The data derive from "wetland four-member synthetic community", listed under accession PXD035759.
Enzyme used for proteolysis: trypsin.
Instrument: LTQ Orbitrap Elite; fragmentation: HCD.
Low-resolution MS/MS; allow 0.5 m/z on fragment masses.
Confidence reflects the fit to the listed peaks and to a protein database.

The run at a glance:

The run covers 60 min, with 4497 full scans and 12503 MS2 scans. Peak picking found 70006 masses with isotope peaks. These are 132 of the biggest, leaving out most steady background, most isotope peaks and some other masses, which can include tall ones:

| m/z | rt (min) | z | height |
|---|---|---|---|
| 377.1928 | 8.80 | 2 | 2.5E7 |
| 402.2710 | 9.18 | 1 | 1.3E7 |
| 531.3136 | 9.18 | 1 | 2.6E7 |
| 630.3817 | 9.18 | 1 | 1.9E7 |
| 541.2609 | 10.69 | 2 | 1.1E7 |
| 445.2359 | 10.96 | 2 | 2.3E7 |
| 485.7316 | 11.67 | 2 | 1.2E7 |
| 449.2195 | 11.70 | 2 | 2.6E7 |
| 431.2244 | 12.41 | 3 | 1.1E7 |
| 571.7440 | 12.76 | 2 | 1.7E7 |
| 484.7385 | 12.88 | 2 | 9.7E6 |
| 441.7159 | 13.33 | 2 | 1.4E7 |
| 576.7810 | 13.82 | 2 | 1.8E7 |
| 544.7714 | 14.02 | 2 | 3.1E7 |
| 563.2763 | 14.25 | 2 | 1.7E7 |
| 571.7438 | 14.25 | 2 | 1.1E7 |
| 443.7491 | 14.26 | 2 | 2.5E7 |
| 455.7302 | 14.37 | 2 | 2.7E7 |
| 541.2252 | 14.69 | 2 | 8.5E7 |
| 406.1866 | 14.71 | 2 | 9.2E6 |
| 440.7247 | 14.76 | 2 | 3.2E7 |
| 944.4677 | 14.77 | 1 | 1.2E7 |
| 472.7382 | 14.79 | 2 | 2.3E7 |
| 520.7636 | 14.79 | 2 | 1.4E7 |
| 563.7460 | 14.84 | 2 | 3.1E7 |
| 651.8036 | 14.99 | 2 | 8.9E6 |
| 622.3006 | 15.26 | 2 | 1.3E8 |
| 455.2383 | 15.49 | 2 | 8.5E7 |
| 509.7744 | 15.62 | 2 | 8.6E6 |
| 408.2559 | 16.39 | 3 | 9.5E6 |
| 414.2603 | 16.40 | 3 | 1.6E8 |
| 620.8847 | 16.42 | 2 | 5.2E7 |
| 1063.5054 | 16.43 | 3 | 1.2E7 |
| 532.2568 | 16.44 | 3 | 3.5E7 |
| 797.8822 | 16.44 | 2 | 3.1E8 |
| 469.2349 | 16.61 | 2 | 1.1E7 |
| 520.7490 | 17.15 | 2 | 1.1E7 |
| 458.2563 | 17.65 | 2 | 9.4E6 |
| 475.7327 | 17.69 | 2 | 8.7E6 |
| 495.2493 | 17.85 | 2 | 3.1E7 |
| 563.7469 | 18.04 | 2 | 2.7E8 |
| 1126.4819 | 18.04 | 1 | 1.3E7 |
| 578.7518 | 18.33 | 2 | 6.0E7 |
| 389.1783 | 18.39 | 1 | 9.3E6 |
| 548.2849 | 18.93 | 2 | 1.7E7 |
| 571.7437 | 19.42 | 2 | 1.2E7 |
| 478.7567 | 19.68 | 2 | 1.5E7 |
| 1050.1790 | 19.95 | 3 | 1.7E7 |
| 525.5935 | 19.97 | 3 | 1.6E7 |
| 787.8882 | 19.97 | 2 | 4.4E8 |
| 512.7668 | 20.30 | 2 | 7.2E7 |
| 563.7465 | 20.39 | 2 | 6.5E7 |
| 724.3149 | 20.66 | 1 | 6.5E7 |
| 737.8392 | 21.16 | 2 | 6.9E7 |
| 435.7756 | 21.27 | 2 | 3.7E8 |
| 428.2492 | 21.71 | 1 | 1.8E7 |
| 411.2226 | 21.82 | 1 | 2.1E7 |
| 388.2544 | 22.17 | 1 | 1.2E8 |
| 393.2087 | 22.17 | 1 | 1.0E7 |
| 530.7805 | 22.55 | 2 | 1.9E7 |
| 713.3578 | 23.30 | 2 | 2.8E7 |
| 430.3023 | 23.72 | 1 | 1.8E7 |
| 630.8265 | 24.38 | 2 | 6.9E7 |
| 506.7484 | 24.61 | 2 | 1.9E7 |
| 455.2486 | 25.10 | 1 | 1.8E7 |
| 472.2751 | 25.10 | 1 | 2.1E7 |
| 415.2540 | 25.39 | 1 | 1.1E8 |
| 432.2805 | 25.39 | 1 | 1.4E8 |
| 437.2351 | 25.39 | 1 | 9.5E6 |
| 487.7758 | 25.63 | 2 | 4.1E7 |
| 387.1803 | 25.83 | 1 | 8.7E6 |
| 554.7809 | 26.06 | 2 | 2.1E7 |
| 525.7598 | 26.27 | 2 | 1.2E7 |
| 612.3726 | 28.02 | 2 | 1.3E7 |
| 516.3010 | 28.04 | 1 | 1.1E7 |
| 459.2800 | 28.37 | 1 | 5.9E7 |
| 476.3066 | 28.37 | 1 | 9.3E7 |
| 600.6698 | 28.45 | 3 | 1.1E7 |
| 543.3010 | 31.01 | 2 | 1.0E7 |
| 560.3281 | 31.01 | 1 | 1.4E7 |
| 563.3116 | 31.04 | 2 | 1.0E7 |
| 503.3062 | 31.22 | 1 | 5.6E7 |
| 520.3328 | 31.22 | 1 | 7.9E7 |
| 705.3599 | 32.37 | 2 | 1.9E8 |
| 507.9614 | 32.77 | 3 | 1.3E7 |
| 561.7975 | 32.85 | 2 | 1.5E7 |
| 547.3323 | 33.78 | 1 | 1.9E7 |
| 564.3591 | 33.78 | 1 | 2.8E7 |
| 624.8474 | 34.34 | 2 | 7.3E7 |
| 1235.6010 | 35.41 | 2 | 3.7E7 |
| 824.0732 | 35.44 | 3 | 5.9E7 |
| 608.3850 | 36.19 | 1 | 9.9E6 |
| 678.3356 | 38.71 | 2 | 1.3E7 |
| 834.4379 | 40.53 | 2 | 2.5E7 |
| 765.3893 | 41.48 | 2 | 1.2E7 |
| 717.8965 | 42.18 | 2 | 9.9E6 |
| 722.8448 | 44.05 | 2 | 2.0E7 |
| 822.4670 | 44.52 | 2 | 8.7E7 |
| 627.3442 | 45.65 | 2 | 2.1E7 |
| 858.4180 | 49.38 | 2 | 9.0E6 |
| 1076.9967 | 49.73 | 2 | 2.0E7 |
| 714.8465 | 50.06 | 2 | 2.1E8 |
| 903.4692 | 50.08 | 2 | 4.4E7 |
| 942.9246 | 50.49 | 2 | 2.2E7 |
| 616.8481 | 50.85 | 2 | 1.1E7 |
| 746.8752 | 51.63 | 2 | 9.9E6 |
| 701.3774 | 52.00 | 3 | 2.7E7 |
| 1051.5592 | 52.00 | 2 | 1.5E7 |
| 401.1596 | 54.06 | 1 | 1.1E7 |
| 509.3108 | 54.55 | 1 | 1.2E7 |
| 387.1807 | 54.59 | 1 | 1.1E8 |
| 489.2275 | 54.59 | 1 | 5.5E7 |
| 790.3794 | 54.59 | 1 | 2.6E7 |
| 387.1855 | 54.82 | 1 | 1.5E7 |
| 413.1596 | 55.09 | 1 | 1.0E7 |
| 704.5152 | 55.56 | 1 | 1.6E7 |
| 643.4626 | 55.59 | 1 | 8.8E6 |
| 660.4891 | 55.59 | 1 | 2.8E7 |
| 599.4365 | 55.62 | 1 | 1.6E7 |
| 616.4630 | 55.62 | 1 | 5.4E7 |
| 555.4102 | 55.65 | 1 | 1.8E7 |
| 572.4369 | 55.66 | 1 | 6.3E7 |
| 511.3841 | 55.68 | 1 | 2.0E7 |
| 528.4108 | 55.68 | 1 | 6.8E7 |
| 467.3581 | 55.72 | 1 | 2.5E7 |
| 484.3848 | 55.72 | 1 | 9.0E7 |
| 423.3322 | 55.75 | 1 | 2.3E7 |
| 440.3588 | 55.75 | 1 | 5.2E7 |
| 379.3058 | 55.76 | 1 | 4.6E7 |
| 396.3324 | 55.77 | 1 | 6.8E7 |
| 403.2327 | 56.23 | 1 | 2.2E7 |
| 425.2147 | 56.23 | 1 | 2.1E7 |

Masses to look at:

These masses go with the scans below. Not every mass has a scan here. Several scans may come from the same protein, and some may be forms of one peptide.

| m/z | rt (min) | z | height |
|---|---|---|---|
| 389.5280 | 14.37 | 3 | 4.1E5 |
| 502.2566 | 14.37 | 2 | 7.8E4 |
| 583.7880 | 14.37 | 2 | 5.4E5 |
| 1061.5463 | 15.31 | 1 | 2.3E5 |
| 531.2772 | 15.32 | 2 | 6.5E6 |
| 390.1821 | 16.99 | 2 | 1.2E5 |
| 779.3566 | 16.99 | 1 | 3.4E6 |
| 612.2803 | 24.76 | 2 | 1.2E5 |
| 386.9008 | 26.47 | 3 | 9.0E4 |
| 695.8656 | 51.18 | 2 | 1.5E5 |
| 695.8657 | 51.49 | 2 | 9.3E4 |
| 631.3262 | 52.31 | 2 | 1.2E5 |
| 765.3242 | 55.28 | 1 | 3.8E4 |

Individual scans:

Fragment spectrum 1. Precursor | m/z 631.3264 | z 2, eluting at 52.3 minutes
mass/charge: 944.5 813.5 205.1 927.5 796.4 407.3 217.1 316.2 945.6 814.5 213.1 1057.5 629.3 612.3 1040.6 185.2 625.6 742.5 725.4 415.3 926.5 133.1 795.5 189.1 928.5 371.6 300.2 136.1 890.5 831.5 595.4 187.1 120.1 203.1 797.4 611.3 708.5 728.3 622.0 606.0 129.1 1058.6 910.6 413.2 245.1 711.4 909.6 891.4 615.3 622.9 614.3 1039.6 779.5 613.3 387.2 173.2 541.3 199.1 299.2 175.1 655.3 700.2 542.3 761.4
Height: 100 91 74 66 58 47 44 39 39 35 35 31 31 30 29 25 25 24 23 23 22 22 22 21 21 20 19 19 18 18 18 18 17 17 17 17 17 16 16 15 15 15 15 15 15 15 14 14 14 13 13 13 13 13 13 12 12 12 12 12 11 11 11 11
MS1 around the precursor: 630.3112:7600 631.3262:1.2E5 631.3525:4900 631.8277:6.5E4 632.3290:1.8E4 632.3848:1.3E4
ID: SELNNAIAMLVS
Probability: 99%
Peak assignments:
y2-H2O 187.1
a2 189.1
b2-H2O 199.1
y2 205.1
b2 217.1
b5-NH3 541.3
b6-H2O 611.3
b6-NH3 612.3
b6-NH3 iso1 613.3
b6 629.3
b7-NH3 725.4
b7 742.5
b8-H2O 795.5
b8-NH3 796.4
b8-NH3 iso1 797.4
b8 813.5
b8 iso1 814.5
b9-H2O 926.5
b9-NH3 927.5
b9-NH3 iso1 928.5
b9 944.5
b9 iso1 945.6
b10-H2O 1039.6
b10-NH3 1040.6
b10 1057.5
b10 iso1 1058.6

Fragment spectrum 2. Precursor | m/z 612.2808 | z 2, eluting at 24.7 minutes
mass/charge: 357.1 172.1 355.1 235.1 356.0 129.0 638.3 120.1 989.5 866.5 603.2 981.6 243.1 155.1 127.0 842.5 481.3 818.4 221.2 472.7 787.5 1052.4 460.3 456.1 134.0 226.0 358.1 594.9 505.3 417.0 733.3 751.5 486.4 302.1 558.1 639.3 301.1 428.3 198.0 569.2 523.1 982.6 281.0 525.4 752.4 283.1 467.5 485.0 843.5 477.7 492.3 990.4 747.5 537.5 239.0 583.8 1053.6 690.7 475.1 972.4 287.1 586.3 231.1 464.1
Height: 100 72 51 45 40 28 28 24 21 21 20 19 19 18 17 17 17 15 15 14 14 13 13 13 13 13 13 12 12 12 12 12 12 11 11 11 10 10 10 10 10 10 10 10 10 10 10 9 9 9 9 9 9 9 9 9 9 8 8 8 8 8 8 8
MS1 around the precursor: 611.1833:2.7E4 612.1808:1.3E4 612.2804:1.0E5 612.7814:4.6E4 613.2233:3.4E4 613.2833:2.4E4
ID: GNADDLKQFTD
Probability: 99%
Peak assignments:
F immonium 120.1
y1 134.0
b2-NH3 155.1
b2 172.1
b3-NH3 226.0
y2 235.1
b3 243.1
b4 358.1
b5-NH3 456.1
b6-NH3 569.2
y10²⁺ 583.8
b6 586.3
precursor-H2O²⁺ 603.2
y5 638.3
y5 iso1 639.3
y6 751.5
b8 842.5
b8 iso1 843.5
y7 866.5
b9-NH3 972.4
y8 981.6
y8 iso1 982.6
b9 989.5
b9 iso1 990.4
y9 1052.4

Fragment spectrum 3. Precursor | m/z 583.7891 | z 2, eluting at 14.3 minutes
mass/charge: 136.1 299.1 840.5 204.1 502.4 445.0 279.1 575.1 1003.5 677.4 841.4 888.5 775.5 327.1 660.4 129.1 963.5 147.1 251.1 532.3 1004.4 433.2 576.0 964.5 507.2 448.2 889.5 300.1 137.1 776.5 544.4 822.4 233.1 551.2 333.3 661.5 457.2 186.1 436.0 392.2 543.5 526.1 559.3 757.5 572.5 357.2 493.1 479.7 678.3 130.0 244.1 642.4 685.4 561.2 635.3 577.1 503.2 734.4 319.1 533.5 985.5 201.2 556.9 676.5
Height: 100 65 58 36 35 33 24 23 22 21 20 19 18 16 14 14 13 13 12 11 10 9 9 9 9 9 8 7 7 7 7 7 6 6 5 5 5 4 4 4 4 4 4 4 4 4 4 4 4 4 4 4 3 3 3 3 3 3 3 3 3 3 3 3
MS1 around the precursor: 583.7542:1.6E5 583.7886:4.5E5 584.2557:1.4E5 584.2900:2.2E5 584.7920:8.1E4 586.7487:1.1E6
ID: YDLDKVNDGK
Probability: 99%
Peak assignments:
y1-H2O 129.1
y1 147.1
y2-H2O 186.1
y2 204.1
a2 251.1
b2 279.1
y3 319.1
b3 392.2
y4 433.2
y8²⁺ 445.0
y9²⁺ 502.4
b4 507.2
y5 532.3
y5 iso1 533.5
precursor-H2O²⁺ 575.1
b5 635.3
y6-H2O 642.4
y6 660.4
y6 iso1 661.5
b6 734.4
y7-H2O 757.5
y7 775.5
y7 iso1 776.5
y8 888.5
y8 iso1 889.5
b8 963.5
b8 iso1 964.5
y9-H2O 985.5
y9 1003.5
y9 iso1 1004.4

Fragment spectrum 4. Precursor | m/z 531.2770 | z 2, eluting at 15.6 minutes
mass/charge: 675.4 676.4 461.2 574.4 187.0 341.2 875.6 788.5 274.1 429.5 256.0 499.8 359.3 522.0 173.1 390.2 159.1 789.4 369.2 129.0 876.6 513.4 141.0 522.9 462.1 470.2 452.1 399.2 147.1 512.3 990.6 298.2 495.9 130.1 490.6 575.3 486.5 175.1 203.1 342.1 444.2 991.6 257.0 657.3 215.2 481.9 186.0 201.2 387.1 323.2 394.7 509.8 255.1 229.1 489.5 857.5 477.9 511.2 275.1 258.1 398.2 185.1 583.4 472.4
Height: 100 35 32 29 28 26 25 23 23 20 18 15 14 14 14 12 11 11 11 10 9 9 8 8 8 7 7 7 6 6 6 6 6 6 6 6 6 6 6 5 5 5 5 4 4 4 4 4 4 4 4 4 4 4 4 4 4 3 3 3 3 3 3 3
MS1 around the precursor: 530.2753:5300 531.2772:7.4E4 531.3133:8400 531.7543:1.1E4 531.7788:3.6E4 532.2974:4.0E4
ID: ADSITIANEK
Probability: 99%
Peak assignments:
y1-H2O 129.0
y1 147.1
a2 159.1
b2 187.0
b3-H2O 256.0
b3 274.1
a4 359.3
b4-H2O 369.2
b4 387.1
y3 390.2
y8-H2O²⁺ 429.5
y4-NH3 444.2
y4 461.2
y4 iso1 462.1
b5-H2O 470.2
y9²⁺ 495.9
y5 574.4
y5 iso1 575.3
b6-H2O 583.4
y6-H2O 657.3
y6 675.4
y6 iso1 676.4
y7 788.5
y7 iso1 789.4
y8-H2O 857.5
y8 875.6
y8 iso1 876.6
y9 990.6
y9 iso1 991.6

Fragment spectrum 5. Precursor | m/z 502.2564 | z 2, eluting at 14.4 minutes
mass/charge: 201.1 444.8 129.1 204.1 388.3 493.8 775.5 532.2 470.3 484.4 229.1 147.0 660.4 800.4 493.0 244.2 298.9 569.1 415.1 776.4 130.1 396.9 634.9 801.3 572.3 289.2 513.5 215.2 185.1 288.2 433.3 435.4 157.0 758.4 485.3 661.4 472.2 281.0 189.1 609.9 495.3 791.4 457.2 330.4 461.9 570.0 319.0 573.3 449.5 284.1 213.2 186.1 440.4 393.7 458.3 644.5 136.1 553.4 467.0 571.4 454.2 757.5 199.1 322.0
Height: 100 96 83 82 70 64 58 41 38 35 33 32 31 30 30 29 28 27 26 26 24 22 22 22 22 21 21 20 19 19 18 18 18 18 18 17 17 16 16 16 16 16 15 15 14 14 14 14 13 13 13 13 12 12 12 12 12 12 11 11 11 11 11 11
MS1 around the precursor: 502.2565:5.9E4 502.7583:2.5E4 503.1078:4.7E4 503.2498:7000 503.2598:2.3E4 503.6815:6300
Relative to scan 3, the neutral mass is about 163.07 Da lighter. The two peak together, so the shorter may have broken off the longer in the ion source. The peaks in common include scan 3's y1, y2, y3, y4, y5, y6, y7 and y8²⁺. Shifted by that mass: that scan's b3 to 229.1 (b2 here), b5 to 472.2 (b4 here), b6 to 571.4 (b5 here), b8 to 800.4 (b7 here).
ID: DLDKVNDGK
Probability: 99%
Peak assignments:
y1-H2O 129.1
y1 147.0
a2 201.1
y2 204.1
b2 229.1
y3 319.0
y7²⁺ 388.3
y4 433.3
y8²⁺ 444.8
b4-H2O 454.2
b4 472.2
precursor-H2O²⁺ 493.0
y5 532.2
b5 571.4
y6 660.4
y6 iso1 661.4
y7 775.5
y7 iso1 776.4
b7 800.4

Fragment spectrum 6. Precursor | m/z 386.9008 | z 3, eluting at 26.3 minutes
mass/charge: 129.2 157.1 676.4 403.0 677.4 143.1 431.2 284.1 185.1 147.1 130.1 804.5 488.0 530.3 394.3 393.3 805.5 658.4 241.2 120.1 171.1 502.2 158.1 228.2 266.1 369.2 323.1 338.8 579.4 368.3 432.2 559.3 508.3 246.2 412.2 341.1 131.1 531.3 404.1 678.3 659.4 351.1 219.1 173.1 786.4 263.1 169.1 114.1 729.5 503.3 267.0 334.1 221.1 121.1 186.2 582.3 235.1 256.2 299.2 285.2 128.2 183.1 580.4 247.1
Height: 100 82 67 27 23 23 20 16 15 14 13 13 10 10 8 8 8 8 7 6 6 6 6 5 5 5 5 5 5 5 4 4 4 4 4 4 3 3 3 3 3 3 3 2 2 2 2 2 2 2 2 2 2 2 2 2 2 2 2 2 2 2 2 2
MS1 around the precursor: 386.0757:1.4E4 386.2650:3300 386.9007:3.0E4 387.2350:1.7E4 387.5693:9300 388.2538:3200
ID: AIAVKPADFVK
Probability: 99%
Peak assignments:
F immonium 120.1
y1-H2O 129.2
y1 147.1
a2 157.1
b2 185.1
y2 246.2
b3 256.2
y6²⁺ 338.8
y3 393.3
y7²⁺ 403.0
y9²⁺ 488.0
y4 508.3
y5 579.4
b6 580.4
y6-H2O 658.4
y6 676.4
y6 iso1 677.4
y7-H2O 786.4
y7 804.5
y7 iso1 805.5

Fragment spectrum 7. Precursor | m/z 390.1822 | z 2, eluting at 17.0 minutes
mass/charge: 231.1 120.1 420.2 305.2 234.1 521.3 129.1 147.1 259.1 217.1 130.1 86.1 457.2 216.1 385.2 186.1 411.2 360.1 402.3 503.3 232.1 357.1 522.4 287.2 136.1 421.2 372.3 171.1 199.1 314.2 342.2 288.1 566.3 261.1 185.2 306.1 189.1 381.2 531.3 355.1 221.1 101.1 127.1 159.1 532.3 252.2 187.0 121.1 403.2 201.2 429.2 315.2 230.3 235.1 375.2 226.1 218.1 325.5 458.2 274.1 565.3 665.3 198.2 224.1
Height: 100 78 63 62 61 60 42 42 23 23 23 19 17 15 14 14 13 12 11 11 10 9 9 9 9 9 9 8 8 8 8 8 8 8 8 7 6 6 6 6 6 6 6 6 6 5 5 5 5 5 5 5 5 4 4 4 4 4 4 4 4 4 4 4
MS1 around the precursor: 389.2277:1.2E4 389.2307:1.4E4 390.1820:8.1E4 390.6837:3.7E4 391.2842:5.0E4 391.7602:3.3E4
ID: [Gln->pyro-Glu]-QFTDASK
Probability: 99%
Peak assignments:
F immonium 120.1
y1-H2O 129.1
y1 147.1
y2-H2O 216.1
y2-NH3 217.1
a2 231.1
y2 234.1
b2 259.1
y5²⁺ 261.1
y3-H2O 287.2
y3 305.2
b3-H2O 342.2
b3 360.1
precursor-H2O²⁺ 381.2
y4 420.2
y4 iso1 421.2
b4-H2O 457.2
y5 521.3
y5 iso1 522.4

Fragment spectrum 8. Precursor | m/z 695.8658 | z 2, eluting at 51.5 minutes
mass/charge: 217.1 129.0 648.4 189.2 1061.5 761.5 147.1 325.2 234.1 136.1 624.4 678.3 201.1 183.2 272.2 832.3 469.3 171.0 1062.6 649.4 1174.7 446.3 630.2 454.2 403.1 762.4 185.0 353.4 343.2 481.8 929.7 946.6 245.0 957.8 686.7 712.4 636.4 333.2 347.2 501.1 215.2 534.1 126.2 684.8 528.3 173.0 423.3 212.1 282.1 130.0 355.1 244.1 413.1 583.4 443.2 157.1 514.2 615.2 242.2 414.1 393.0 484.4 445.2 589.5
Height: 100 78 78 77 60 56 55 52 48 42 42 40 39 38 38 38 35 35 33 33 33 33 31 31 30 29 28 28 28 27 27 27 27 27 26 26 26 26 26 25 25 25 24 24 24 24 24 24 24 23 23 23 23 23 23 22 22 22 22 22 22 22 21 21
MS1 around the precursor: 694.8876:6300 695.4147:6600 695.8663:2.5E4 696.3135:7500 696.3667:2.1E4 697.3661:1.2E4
ID: SELN[Deamidated]NAIAMLVSK
Probability: 98%
Peak assignments:
y1-H2O 129.0
y1 147.1
a2 189.2
b2 217.1
y2 234.1
y3 333.2
b4 445.2
y4 446.3
b6 630.2
y6 648.4
y6 iso1 649.4
precursor-H2O²⁺ 686.7
y7 761.5
y7 iso1 762.4
y8 832.3
y9 946.6
y10 1061.5
y10 iso1 1062.6
y11 1174.7

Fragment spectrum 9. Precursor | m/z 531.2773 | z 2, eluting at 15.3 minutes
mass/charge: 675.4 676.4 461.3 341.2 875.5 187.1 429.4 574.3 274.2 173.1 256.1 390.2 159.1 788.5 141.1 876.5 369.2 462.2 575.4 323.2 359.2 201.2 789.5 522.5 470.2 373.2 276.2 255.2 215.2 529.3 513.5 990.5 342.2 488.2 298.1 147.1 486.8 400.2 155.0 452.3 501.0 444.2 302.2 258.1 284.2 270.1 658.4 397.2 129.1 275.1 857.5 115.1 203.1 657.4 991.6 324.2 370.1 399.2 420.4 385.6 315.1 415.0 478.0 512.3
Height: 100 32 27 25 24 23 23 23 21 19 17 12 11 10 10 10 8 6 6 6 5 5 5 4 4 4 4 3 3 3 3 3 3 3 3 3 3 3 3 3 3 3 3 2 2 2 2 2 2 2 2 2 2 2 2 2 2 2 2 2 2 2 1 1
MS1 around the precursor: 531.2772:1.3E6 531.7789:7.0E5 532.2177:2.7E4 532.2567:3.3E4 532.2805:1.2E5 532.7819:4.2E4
The same precursor as scan 4 and at about the same time. The peaks in common include that scan's y1, y3, y4, y5, y6, y7, y8 and y9.
ID: ADSITIANEK
Probability: 99%
Peak assignments:
y1 147.1
a2 159.1
b2 187.1
b3-H2O 256.1
y2-H2O 258.1
b3 274.2
y2 276.2
a4 359.2
b4-H2O 369.2
b4-H2O iso1 370.1
y3-NH3 373.2
y3 390.2
y8-H2O²⁺ 429.4
y4-NH3 444.2
y4 461.3
y4 iso1 462.2
b5-H2O 470.2
b5 488.2
precursor-H2O²⁺ 522.5
y5 574.3
y5 iso1 575.4
y6-H2O 657.4
y6-NH3 658.4
y6 675.4
y6 iso1 676.4
y7 788.5
y7 iso1 789.5
y8-H2O 857.5
y8 875.5
y8 iso1 876.5
y9 990.5
y9 iso1 991.6

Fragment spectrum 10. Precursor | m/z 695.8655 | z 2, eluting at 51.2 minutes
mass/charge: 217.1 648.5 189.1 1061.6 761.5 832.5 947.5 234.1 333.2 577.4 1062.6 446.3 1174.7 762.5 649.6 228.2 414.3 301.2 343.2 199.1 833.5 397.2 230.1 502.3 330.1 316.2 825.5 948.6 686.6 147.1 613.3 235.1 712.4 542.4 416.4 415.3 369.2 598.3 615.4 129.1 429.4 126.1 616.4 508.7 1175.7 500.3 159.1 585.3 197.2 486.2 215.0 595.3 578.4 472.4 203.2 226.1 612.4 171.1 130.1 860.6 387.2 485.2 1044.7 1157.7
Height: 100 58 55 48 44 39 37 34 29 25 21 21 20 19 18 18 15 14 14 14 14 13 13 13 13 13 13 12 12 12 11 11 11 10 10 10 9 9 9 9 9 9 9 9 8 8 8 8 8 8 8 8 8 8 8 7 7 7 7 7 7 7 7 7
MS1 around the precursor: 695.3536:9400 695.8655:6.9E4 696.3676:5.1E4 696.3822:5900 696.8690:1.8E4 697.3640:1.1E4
The same precursor as scan 8 and at about the same time. A modification may sit on another residue here, which would move the fragments between the two sites. Recurring here: scan 8's y2, y3, y4, y6, y7, y8, y10 and y11.
ID: SELNN[Deamidated]AIAMLVSK
Probability: 90%
Could also be: SELN[Deamidated]NAIAMLVSK, probability 5%
The fragments leave the site open.
Peak assignments, assuming the first:
y1-H2O 129.1
y1 147.1
a2 189.1
b2-H2O 199.1
b2 217.1
y2 234.1
y3-NH3 316.2
b3 330.1
y3 333.2
y4 446.3
b5-NH3 542.4
y5 577.4
y5 iso1 578.4
b6-H2O 612.4
b6-NH3 613.3
y6 648.5
y6 iso1 649.6
y7 761.5
y7 iso1 762.5
y8 832.5
y8 iso1 833.5
y9 947.5
y9 iso1 948.6
y10-NH3 1044.7
y10 1061.6
y10 iso1 1062.6
y11 1174.7
y11 iso1 1175.7

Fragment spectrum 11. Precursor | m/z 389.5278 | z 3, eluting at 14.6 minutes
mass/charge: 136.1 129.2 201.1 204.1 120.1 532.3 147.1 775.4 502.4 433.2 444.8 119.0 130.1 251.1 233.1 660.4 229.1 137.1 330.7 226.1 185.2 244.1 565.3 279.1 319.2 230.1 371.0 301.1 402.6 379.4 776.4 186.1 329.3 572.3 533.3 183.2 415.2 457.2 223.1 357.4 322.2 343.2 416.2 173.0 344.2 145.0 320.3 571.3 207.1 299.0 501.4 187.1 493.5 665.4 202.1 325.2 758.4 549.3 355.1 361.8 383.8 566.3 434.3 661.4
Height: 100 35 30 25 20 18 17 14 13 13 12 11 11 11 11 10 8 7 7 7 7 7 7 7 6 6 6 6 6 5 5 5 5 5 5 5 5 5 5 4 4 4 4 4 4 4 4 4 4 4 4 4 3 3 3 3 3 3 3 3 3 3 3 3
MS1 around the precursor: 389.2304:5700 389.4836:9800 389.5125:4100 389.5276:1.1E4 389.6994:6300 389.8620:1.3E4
Same neutral mass as scan 3, at another charge and at about the same time. Recurring here: scan 3's y2, y3, y4, y5, y6, y7, y8²⁺ and y9²⁺.
ID: YDLDKVNDGK
Probability: 99%
Peak assignments:
y1-H2O 129.2
Y immonium 136.1
y1 147.1
y2 204.1
a2 251.1
b2 279.1
y3 319.2
y6²⁺ 330.7
y4-H2O 415.2
y4 433.2
y4 iso1 434.3
y8²⁺ 444.8
y9²⁺ 502.4
y5 532.3
y5 iso1 533.3
y6 660.4
y6 iso1 661.4
y7 775.4
y7 iso1 776.4

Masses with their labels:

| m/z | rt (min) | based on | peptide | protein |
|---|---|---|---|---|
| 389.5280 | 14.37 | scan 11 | YDLDKVNDGK | cellulase (B8I5Z4) |
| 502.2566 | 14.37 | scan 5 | DLDKVNDGK | cellulase (B8I5Z4) |
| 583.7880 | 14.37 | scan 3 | YDLDKVNDGK | cellulase (B8I5Z4) |
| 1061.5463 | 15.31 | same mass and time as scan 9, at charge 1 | ADSITIANEK | cellulase (B8I5Z4) |
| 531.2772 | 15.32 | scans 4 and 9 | ADSITIANEK | cellulase (B8I5Z4) |
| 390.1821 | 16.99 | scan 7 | [Gln->pyro-Glu]-QFTDASK | cellulase (B8I5Z4) |
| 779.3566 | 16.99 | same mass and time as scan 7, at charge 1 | [Gln->pyro-Glu]-QFTDASK | cellulase (B8I5Z4) |
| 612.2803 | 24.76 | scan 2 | GNADDLKQFTD | cellulase (B8I5Z4) |
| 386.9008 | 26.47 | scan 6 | AIAVKPADFVK | cellulase (B8I5Z4) |
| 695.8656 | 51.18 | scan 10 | SELNN[Deamidated]AIAMLVSK (site uncertain) | cellulase (B8I5Z4) |
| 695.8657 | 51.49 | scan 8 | SELN[Deamidated]NAIAMLVSK | cellulase (B8I5Z4) |
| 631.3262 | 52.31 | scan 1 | SELNNAIAMLVS | cellulase (B8I5Z4) |
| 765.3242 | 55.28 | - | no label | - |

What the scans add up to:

- Scans 1, 2, 3, 4, 5, 6, 7, 8, 9, 10 and 11: 8 peptides of cellulase (Ccel_0428, B8I5Z4). These scans cover residues 411-420, 493-503, 709-718, 757-769 and 868-881 of its 930 residues.